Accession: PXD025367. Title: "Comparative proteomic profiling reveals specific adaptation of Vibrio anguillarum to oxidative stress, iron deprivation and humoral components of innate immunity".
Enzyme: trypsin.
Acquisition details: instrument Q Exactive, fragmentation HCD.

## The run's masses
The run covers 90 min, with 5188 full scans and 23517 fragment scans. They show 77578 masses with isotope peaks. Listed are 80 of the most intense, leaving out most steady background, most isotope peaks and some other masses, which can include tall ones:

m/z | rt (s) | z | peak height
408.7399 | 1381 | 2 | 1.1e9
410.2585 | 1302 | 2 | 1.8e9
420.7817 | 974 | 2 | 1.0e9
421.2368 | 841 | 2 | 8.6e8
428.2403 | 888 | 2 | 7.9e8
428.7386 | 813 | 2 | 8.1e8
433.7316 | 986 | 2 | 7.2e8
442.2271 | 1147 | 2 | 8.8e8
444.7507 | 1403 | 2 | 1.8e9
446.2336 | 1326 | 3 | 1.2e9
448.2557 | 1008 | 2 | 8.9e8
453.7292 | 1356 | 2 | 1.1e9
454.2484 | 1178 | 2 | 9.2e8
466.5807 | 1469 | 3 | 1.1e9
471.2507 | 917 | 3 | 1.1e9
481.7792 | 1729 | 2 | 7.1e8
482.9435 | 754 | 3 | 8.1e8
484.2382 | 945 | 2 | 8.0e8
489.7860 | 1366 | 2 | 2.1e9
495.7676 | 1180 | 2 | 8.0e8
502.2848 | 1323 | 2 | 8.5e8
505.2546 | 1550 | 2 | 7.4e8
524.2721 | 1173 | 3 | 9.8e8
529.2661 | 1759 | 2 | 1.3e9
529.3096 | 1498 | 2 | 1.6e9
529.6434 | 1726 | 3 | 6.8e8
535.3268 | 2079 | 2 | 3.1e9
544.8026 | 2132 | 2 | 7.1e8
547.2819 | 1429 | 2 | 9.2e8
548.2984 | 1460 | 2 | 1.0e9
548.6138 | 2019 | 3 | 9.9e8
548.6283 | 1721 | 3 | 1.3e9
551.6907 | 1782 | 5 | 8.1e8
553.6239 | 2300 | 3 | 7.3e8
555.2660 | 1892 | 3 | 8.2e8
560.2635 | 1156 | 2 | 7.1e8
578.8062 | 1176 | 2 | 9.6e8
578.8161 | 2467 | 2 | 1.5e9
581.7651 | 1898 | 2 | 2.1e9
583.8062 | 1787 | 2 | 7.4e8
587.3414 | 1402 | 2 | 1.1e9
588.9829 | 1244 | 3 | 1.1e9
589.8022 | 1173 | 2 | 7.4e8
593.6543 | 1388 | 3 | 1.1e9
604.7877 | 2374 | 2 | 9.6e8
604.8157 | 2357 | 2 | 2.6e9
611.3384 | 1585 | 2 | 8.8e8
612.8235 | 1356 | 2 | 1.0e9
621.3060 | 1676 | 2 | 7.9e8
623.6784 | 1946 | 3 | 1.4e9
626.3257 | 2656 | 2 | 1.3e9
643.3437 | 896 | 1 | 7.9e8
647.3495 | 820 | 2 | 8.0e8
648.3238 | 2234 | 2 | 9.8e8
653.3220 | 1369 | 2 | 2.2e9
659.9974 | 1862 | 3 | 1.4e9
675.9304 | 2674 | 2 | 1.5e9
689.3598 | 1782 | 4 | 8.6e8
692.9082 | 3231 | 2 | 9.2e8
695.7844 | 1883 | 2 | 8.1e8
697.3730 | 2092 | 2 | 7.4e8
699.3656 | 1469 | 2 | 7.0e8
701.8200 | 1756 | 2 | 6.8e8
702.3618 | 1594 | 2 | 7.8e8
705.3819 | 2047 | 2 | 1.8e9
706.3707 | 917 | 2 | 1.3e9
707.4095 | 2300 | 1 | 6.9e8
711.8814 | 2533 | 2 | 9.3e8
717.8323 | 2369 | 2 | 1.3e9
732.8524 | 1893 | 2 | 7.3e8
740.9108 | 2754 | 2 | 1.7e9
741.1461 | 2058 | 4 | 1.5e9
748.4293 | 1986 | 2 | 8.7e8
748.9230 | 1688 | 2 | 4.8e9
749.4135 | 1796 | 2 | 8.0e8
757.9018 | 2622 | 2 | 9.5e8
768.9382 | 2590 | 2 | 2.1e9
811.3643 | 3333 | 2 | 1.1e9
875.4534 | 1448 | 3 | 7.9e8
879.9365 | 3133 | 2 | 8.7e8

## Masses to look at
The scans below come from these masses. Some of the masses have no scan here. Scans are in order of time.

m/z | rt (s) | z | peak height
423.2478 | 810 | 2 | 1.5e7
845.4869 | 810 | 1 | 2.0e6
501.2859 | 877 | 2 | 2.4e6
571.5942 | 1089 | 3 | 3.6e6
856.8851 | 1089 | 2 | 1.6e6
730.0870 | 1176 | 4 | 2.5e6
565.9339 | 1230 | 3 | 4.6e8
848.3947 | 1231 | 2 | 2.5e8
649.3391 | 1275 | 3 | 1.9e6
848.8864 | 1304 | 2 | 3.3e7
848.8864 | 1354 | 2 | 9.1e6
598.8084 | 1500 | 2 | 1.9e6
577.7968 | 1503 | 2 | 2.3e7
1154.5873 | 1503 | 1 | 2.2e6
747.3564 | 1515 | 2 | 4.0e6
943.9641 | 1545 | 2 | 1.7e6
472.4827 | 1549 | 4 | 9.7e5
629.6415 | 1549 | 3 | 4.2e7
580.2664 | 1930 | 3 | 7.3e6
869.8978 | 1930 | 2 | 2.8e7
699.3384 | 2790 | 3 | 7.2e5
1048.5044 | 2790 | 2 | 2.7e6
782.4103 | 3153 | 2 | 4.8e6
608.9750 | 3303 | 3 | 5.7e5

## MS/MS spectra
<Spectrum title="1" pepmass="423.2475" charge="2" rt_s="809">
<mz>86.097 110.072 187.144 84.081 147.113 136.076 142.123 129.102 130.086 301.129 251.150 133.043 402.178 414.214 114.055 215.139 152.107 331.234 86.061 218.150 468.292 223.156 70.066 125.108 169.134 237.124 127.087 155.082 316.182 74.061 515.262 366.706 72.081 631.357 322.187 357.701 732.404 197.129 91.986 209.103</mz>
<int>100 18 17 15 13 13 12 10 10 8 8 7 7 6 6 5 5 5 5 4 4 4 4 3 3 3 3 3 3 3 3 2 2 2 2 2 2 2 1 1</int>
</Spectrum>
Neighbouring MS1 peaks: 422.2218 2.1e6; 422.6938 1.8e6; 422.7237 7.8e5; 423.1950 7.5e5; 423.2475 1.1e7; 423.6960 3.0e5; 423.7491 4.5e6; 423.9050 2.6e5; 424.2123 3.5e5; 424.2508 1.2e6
Likeliest peptide: LTYHIAK
ID confidence: 0.99
Annotated peaks:
74.06 → immonium T
84.08 → immonium K-NH3
86.10 → immonium L/I
110.07 → immonium H
129.10 → y1-H2O
130.09 → y1-NH3
136.08 → immonium Y
147.11 → y1
187.14 → a2
197.13 → b2-H2O
215.14 → b2
218.15 → y2
223.16 → internal HI-CO
251.15 → internal HI
301.13 → internal YH
316.18 → y5++
322.19 → internal HIA
331.23 → y3
357.70 → y6-H2O++
366.71 → y6++
402.18 → internal TYH
414.21 → internal YHI
468.29 → y4
515.26 → b4
631.36 → y5
732.40 → y6

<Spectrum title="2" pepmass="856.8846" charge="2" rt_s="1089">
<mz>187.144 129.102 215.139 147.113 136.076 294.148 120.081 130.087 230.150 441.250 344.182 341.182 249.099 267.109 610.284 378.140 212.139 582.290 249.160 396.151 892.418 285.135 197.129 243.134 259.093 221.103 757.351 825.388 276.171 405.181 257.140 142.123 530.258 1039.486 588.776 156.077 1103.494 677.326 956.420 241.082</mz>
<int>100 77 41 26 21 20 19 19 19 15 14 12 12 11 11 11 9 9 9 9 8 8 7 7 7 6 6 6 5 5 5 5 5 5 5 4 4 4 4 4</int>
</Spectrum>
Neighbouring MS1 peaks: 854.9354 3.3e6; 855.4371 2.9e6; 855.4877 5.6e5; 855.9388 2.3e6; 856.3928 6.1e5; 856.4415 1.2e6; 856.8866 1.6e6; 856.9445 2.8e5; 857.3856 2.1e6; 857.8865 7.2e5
Likeliest peptide: TIEEHFTNFGNQ[+0.9840]M[+15.9949]K
ID confidence: 0.65
Next best: TIEEHFTNFGN[+0.9840]QM[+15.9949]K (confidence 0.20); TIEEHFTN[+0.9840]FGNQM[+15.9949]K (confidence 0.10)
These differ only in where the modification sits.
Annotated peaks, taking the likeliest candidate:
120.08 → immonium F
129.10 → y1-H2O
130.09 → y1-NH3
147.11 → y1
187.14 → a2
197.13 → b2-H2O
215.14 → b2
230.15 → y2-CH4SO
241.08 → internal EE-H2O
243.13 → internal IE
249.10 → internal EH-H2O
257.14 → internal HF-CO
259.09 → internal EE
267.11 → internal EH
285.14 → internal HF
294.15 → y2
344.18 → b3
378.14 → internal EEH-H2O
396.15 → internal EEH
405.18 → y3-H2O
530.26 → y5-CH4SO
582.29 → a5
588.78 → b10++
610.28 → b5
677.33 → y6-CH4SO
757.35 → b6
892.42 → y8-CH4SO
956.42 → y8
1039.49 → y9-CH4SO
1103.49 → y9

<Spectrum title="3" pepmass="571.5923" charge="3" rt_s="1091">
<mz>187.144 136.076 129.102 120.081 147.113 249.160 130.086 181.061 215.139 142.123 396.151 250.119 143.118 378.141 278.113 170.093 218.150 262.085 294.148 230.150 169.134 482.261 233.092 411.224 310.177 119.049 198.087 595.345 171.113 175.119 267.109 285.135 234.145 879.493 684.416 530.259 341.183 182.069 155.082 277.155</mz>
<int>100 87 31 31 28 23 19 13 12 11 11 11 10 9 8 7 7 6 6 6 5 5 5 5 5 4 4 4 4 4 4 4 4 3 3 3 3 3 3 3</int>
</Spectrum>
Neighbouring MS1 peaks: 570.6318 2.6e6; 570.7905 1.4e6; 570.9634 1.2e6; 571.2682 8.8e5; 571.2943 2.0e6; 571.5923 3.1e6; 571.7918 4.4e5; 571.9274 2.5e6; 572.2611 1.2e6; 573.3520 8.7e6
Likeliest peptide: TIEEHFTNFGNQ[+0.9840]M[+15.9949]K
ID confidence: 0.15
Next best: TIEEHFTN[+0.9840]FGNQM[+15.9949]K (confidence 0.10); TIEEHFTNFGN[+0.9840]QM[+15.9949]K (confidence 0.10)
These differ only in where the modification sits.
Annotated peaks, taking the likeliest candidate:
120.08 → immonium F
129.10 → y1-H2O
130.09 → y1-NH3
147.11 → y1
187.14 → a2
215.14 → b2
230.15 → y2-CH4SO
294.15 → y2
378.14 → internal EEH-H2O
396.15 → internal EEH
530.26 → y5-CH4SO

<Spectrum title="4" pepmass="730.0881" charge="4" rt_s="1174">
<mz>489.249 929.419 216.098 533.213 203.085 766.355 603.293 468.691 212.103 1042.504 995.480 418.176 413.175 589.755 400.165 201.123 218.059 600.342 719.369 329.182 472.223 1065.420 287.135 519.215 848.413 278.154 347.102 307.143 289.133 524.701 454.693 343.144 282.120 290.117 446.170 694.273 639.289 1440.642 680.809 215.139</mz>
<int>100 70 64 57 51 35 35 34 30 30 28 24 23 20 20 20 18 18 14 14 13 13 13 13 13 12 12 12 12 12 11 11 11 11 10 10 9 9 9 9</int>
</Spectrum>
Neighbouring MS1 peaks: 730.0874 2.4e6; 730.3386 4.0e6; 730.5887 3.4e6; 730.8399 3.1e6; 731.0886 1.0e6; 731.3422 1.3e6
Likeliest peptide: GSHSHGMGGQEIVTVNCEVFENENSKK
ID confidence: 0.90
Annotated peaks:
282.12 → b3
347.10 → internal NCE
418.18 → internal TVNC
446.17 → internal VNCE
468.69 → b10++
524.70 → b11-NH3++
533.21 → b11++
589.76 → b12++
603.29 → y10-H2O++
639.29 → b13++
680.81 → b14-H2O++
694.27 → b7
719.37 → y6
848.41 → y7
995.48 → y8
1065.42 → b11
1440.64 → y12

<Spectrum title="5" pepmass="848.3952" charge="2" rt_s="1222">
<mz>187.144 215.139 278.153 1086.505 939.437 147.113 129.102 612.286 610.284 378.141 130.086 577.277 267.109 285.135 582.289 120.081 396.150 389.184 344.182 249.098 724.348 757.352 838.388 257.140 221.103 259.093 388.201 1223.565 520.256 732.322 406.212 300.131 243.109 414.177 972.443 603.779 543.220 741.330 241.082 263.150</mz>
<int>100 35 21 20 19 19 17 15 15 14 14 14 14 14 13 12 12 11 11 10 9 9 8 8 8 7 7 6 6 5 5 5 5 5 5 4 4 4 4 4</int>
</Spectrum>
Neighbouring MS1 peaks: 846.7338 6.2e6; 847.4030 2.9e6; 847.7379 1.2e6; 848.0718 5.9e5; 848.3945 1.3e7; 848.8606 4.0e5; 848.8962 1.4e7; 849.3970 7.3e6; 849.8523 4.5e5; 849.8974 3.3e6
Likeliest peptide: TIEEHFTNFGNQMK
ID confidence: 0.99
Annotated peaks:
120.08 → immonium F
129.10 → y1-H2O
130.09 → y1-NH3
147.11 → y1
187.14 → a2
215.14 → b2
241.08 → internal EE-H2O
243.11 → internal NQ
249.10 → internal EH-H2O
257.14 → internal HF-CO
259.09 → internal EE
267.11 → internal EH
278.15 → y2
285.14 → internal HF
300.13 → internal GNQ
344.18 → b3
378.14 → internal EEH-H2O
388.20 → y3-H2O
389.18 → y3-NH3
396.15 → internal EEH
406.21 → y3
414.18 → internal EHF
520.26 → y4
543.22 → internal EEHF
577.28 → y5
582.29 → a5
610.28 → b5
612.29 → y10++
724.35 → y6
732.32 → y12-H2O++
741.33 → y12++
757.35 → b6
838.39 → y7
939.44 → y8
972.44 → b8
1086.51 → y9
1223.57 → y10

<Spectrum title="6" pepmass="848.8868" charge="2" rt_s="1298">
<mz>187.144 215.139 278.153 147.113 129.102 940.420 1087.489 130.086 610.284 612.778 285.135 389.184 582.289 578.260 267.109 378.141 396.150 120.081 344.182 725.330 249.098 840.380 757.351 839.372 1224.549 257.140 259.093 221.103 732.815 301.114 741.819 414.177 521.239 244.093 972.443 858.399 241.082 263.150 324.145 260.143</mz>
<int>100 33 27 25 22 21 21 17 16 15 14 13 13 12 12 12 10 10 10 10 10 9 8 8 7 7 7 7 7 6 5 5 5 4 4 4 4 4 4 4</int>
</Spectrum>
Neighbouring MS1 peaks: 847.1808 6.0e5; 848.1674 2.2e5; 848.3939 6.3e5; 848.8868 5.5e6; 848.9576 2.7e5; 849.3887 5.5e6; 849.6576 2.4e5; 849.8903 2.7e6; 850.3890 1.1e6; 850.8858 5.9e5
Compared with scan 5, the neutral mass is about 0.98 Da heavier. Recurring here: that scan's b2, b3, b5, b6, b8, y1 and y2. Moved by the same mass: that scan's y4 to 521.24, y5 to 578.26, y6 to 725.33, y7 to 839.37, y8 to 940.42.
Likeliest peptide: TIEEHFTNFGNQ[+0.9840]MK
ID confidence: 0.65
Next best: TIEEHFTNFGN[+0.9840]QMK (confidence 0.35)
These differ only in where the modification sits.
Annotated peaks, taking the likeliest candidate:
120.08 → immonium F
129.10 → y1-H2O
130.09 → y1-NH3
147.11 → y1
187.14 → a2
215.14 → b2
241.08 → internal EE-H2O
244.09 → internal NQ[+0.9840]
249.10 → internal EH-H2O
257.14 → internal HF-CO
259.09 → internal EE
260.14 → y2-H2O
267.11 → internal EH
278.15 → y2
285.14 → internal HF
301.11 → internal GNQ[+0.9840]
344.18 → b3
378.14 → internal EEH-H2O
389.18 → y3-H2O
396.15 → internal EEH
414.18 → internal EHF
521.24 → y4
578.26 → y5
582.29 → a5
610.28 → b5
612.78 → y10++
725.33 → y6
732.82 → y12-H2O++
741.82 → y12++
757.35 → b6
839.37 → y7
840.38 → p-NH3++
858.40 → b7
940.42 → y8
972.44 → b8
1087.49 → y9
1224.55 → y10

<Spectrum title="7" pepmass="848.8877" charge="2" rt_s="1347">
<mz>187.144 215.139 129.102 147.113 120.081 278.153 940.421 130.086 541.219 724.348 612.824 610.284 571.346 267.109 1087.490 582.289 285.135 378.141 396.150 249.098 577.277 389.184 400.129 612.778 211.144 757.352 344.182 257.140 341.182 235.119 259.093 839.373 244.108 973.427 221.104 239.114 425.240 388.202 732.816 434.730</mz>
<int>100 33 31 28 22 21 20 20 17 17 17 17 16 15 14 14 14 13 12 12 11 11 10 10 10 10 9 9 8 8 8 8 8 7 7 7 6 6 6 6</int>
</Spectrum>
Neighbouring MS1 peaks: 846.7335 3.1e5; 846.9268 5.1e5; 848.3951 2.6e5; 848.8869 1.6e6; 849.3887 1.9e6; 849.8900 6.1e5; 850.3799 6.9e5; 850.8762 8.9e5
Relative to scan 5, this peptide measures about 0.98 Da heavier. Shared peaks include that scan's b2, b3, b5, b6, y1, y2, y5 and y6. Shifted by that mass, divided by the ion's charge: that scan's b8 to 973.43, y7 to 839.37, y8 to 940.42, y9 to 1087.49, y10++ to 612.78.
Likeliest peptide: TIEEHFTN[+0.9840]FGNQMK
ID confidence: 0.99
Annotated peaks:
120.08 → immonium F
129.10 → y1-H2O
130.09 → y1-NH3
147.11 → y1
187.14 → a2
215.14 → b2
239.11 → internal EH-CO
249.10 → internal EH-H2O
257.14 → internal HF-CO
259.09 → internal EE
267.11 → internal EH
278.15 → y2
285.14 → internal HF
344.18 → b3
378.14 → internal EEH-H2O
388.20 → y3-H2O
389.18 → y3-NH3
396.15 → internal EEH
577.28 → y5
582.29 → a5
610.28 → b5
612.78 → y10++
724.35 → y6
732.82 → y12-H2O++
757.35 → b6
839.37 → y7
940.42 → y8
973.43 → b8
1087.49 → y9

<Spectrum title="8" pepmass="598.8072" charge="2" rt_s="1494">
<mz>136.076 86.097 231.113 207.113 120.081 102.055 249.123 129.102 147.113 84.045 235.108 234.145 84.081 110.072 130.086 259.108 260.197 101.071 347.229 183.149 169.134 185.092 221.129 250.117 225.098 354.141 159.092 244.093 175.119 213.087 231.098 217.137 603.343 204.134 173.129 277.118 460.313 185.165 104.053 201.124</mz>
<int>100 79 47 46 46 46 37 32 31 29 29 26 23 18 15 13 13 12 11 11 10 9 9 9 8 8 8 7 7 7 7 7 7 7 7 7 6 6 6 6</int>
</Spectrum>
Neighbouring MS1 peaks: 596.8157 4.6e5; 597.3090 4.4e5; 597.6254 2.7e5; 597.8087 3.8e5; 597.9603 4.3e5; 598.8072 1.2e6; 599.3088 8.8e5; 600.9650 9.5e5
Likeliest peptide: EFETTQ[+0.9840]LLSK
ID confidence: 0.90
Annotated peaks:
84.05 → immonium E-H2O
84.08 → immonium K-NH3
86.10 → immonium L/I
102.06 → a1
120.08 → immonium F
129.10 → y1-H2O
130.09 → y1-NH3
147.11 → y1
234.15 → y2
249.12 → a2
259.11 → b2-H2O
277.12 → b2
347.23 → y3
460.31 → y4

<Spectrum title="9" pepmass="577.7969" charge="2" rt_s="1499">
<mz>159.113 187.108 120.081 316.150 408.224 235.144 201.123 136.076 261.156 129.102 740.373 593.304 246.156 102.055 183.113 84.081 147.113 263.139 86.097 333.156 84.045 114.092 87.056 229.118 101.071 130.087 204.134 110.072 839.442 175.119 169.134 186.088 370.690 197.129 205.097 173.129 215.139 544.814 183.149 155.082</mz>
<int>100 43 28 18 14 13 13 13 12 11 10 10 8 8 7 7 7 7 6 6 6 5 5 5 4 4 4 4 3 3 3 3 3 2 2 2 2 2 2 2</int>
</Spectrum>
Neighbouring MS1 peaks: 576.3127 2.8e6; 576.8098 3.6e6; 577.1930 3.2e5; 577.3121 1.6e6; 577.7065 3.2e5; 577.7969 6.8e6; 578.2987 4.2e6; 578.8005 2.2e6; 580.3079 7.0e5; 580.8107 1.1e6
Likeliest peptide: SVEVFGQFGGK
ID confidence: 0.99
Annotated peaks:
84.05 → immonium E-H2O
84.08 → immonium K-NH3
101.07 → immonium Q
102.06 → immonium E
120.08 → immonium F
129.10 → y1-H2O
130.09 → y1-NH3
147.11 → y1
159.11 → a2
186.09 → internal GQ
187.11 → b2
201.12 → internal VE-CO
204.13 → y2
205.10 → internal FG
229.12 → internal VE
261.16 → y3
316.15 → b3
333.16 → internal FGQ
370.69 → y7++
408.22 → y4
593.30 → y6
740.37 → y7
839.44 → y8

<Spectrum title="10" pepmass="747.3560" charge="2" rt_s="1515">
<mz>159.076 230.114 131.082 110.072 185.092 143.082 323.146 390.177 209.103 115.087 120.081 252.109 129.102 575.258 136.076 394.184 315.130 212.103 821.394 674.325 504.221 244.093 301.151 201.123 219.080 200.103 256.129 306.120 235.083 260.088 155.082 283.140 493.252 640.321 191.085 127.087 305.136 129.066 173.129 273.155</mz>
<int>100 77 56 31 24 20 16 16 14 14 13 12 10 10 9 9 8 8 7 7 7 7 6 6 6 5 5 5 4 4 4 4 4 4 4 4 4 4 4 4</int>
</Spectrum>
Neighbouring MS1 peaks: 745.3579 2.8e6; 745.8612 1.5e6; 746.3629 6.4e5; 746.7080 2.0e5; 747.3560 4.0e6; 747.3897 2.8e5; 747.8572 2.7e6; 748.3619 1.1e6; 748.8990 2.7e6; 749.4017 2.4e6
Likeliest peptide: SAAAGDSLFVANHAY
ID confidence: 0.99
Annotated peaks:
110.07 → immonium H
115.09 → internal AA-CO
120.08 → immonium F
129.07 → internal AG
131.08 → a2
136.08 → immonium Y
143.08 → internal AA
159.08 → b2
173.13 → internal SL-CO
200.10 → internal AAG
201.12 → internal SL
209.10 → internal HA
212.10 → b3-H2O
230.11 → b3
244.09 → internal AGD
252.11 → internal NH
260.09 → internal GDS
273.16 → a4
283.14 → b4-H2O
301.15 → b4
315.13 → internal AAGD
323.15 → internal ANH
390.18 → y3
394.18 → internal ANHA
504.22 → y4
575.26 → y5
674.33 → y6
821.39 → y7

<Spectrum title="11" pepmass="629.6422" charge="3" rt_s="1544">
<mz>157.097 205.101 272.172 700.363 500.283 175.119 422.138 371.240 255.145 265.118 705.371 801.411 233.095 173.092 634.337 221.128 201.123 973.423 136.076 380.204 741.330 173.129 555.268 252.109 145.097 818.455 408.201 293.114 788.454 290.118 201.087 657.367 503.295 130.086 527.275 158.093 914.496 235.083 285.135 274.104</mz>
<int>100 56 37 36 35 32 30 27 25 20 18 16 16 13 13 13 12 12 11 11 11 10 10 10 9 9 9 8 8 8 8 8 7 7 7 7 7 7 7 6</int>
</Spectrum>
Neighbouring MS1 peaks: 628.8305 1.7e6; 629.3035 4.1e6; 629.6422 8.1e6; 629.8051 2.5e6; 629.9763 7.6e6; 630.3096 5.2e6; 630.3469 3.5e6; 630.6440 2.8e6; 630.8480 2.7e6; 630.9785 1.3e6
Likeliest peptide: TMGVNHFADLTAEEVPR
ID confidence: 0.99
Annotated peaks:
145.10 → internal TA-CO
157.10 → internal GV
158.09 → y1-NH3
173.09 → internal TA
175.12 → y1
201.09 → internal AE
205.10 → a2
233.10 → b2
252.11 → internal NH
255.15 → y2-NH3
272.17 → y2
285.14 → internal HF
290.12 → b3
371.24 → y3
408.20 → internal GVNH
500.28 → y4
700.36 → y6
801.41 → y7
914.50 → y8
973.42 → b9

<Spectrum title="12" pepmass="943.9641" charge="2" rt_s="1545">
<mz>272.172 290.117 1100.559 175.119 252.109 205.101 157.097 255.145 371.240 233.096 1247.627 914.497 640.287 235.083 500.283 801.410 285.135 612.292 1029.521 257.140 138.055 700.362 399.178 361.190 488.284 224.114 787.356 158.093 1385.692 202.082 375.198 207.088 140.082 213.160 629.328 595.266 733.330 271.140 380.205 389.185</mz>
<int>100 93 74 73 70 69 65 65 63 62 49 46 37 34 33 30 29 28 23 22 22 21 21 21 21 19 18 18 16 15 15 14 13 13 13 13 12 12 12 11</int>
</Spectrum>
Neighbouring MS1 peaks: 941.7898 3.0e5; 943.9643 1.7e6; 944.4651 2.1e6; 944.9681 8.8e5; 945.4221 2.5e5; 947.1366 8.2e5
The same neutral mass as scan 11, in a different charge state and at about the same time. Recurring here: that scan's b3, y1, y2, y3, y4, y6, y7 and y8.
Likeliest peptide: TMGVNHFADLTAEEVPR
ID confidence: 0.99
Annotated peaks:
157.10 → internal GV
158.09 → y1-NH3
175.12 → y1
205.10 → a2
224.11 → internal NH-CO
233.10 → b2
252.11 → internal NH
255.15 → y2-NH3
257.14 → internal HF-CO
271.14 → internal GVN
272.17 → y2
285.14 → internal HF
290.12 → b3
361.19 → a4
371.24 → y3
389.19 → b4
399.18 → internal NHF
500.28 → y4
612.29 → a6
629.33 → y5
640.29 → b6
700.36 → y6
787.36 → b7
801.41 → y7
914.50 → y8
1029.52 → y9
1100.56 → y10
1247.63 → y11

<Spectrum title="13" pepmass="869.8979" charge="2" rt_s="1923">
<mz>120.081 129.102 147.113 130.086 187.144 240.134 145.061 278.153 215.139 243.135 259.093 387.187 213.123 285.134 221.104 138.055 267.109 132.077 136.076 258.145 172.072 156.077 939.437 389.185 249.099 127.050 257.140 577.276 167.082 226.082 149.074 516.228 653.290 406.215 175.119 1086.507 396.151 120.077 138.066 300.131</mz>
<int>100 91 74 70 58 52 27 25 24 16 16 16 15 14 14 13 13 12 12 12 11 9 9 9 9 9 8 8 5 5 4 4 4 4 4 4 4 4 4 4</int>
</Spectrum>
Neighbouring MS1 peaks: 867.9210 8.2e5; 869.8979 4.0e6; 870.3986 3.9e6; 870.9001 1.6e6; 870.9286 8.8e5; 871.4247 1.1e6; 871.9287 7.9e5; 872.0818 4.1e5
Compared with scan 5, this peptide measures about 43.01 Da heavier. Recurring here: that scan's y1, y2, y3, y5, y8 and y9. Shifted by that mass: that scan's b2 to 258.15, b3 to 387.19, b5 to 653.29.
Likeliest peptide: [+43.0058]-TIEEHFTNFGNQMK
ID confidence: 0.90
Annotated peaks:
120.08 → immonium F
129.10 → y1-H2O
130.09 → y1-NH3
145.06 → b1
147.11 → y1
172.07 → internal GN
215.14 → internal IE-CO
240.13 → b2-H2O
243.14 → internal IE
249.10 → internal EH-H2O
257.14 → internal HF-CO
258.15 → b2
259.09 → internal EE
267.11 → internal EH
278.15 → y2
285.13 → internal HF
300.13 → internal GNQ
387.19 → b3
389.19 → y3-NH3
396.15 → internal EEH
406.22 → y3
516.23 → b4
577.28 → y5
653.29 → b5
939.44 → y8
1086.51 → y9

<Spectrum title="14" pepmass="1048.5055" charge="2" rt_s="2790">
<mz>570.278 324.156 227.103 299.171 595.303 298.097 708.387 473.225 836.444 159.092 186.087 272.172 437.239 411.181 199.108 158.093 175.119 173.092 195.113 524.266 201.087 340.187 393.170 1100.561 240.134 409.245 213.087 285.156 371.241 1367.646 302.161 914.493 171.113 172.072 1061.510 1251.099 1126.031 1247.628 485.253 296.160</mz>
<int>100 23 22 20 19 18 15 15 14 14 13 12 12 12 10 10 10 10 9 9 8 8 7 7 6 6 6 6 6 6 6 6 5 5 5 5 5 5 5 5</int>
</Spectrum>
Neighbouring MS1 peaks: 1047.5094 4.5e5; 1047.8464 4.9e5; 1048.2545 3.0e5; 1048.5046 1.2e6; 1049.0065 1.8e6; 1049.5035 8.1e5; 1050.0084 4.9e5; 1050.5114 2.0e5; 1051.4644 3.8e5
Likeliest peptide: HC[+57.0215]ILAIQPDTEFTPPELD
ID confidence: 0.90
Annotated peaks:
171.11 → internal TP-CO
195.11 → internal PP
199.11 → internal TP
213.09 → internal PD
227.10 → internal PE
296.16 → internal TPP
298.10 → b2
324.16 → internal PPE
340.19 → internal PEL
393.17 → b3-H2O
411.18 → b3
437.24 → internal PPEL
473.23 → y4
524.27 → b4
570.28 → y5
595.30 → b5
708.39 → b6
836.44 → b7

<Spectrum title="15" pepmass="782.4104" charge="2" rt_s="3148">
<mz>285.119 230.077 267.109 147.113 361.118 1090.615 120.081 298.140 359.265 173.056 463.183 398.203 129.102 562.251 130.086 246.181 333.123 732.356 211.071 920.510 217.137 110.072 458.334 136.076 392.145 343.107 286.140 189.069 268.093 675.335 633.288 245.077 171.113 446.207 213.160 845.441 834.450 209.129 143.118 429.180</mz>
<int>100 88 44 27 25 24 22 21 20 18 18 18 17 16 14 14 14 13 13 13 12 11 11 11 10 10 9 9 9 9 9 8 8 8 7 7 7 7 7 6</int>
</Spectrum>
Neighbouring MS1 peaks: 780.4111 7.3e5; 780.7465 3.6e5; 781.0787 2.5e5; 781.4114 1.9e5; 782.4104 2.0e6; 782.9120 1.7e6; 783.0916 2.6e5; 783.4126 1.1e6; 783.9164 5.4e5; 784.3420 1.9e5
Likeliest peptide: GDGMLGLDEFAVLVK
ID confidence: 0.50
Next best: GDGMIGIDEFAVLVK (confidence 0.50)
The I/L forms fit the peaks equally well.
Annotated peaks, taking the likeliest candidate:
120.08 → immonium F
129.10 → y1-H2O
130.09 → y1-NH3
143.12 → internal LG-CO
147.11 → y1
171.11 → internal LG
173.06 → b2
189.07 → internal GM
213.16 → internal VL
230.08 → b3
245.08 → internal DE
246.18 → y2
286.14 → internal GLD
333.12 → a4
343.11 → b4-H2O
359.27 → y3
361.12 → b4
392.15 → internal DEF
458.33 → y4
463.18 → internal DEFA
920.51 → y8
1090.62 → y10

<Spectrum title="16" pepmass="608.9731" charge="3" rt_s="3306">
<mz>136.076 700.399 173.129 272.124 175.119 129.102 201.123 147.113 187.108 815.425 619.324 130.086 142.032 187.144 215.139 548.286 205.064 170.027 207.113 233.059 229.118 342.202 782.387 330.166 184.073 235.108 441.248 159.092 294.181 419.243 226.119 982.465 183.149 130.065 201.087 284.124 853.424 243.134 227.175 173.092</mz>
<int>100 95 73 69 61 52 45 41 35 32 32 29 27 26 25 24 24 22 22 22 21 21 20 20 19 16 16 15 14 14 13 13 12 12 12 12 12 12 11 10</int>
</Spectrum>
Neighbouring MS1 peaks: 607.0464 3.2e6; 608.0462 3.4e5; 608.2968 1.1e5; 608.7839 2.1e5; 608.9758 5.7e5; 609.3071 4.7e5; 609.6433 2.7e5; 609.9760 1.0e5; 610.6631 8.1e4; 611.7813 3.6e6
Likeliest peptide: TVEIVDSVEAYAEMLR
ID confidence: 0.99
Annotated peaks:
136.08 → immonium Y
173.13 → a2
175.12 → y1
201.12 → b2
330.17 → b3
342.20 → internal VEI
419.24 → y3
548.29 → y4
619.32 → y5
782.39 → y6
853.42 → y7
982.47 → y8

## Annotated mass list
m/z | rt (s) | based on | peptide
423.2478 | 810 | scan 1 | LTYHIAK
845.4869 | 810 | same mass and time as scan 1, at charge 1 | LTYHIAK
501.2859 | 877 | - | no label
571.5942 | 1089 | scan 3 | TIEEHFTNFGNQ[+0.9840]M[+15.9949]K (only a guess)
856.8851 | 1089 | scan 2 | TIEEHFTNFGNQ[+0.9840]M[+15.9949]K (site uncertain)
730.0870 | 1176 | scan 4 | GSHSHGMGGQEIVTVNCEVFENENSKK
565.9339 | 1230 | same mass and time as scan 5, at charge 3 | TIEEHFTNFGNQMK
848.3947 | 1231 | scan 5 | TIEEHFTNFGNQMK
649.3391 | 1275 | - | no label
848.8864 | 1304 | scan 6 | TIEEHFTNFGNQ[+0.9840]MK (site uncertain)
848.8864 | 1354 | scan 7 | TIEEHFTN[+0.9840]FGNQMK
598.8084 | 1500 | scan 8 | EFETTQ[+0.9840]LLSK
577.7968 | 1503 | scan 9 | SVEVFGQFGGK
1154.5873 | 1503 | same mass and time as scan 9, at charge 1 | SVEVFGQFGGK
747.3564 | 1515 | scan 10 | SAAAGDSLFVANHAY
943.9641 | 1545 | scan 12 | TMGVNHFADLTAEEVPR
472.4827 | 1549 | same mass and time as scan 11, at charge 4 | TMGVNHFADLTAEEVPR
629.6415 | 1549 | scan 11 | TMGVNHFADLTAEEVPR
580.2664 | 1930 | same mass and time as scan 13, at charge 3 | [+43.0058]-TIEEHFTNFGNQMK
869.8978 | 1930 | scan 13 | [+43.0058]-TIEEHFTNFGNQMK
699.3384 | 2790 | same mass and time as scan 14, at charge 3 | HC[+57.0215]ILAIQPDTEFTPPELD
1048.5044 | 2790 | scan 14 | HC[+57.0215]ILAIQPDTEFTPPELD
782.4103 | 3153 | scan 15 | GDGMLGLDEFAVLVK (I or L uncertain)
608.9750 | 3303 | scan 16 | TVEIVDSVEAYAEMLR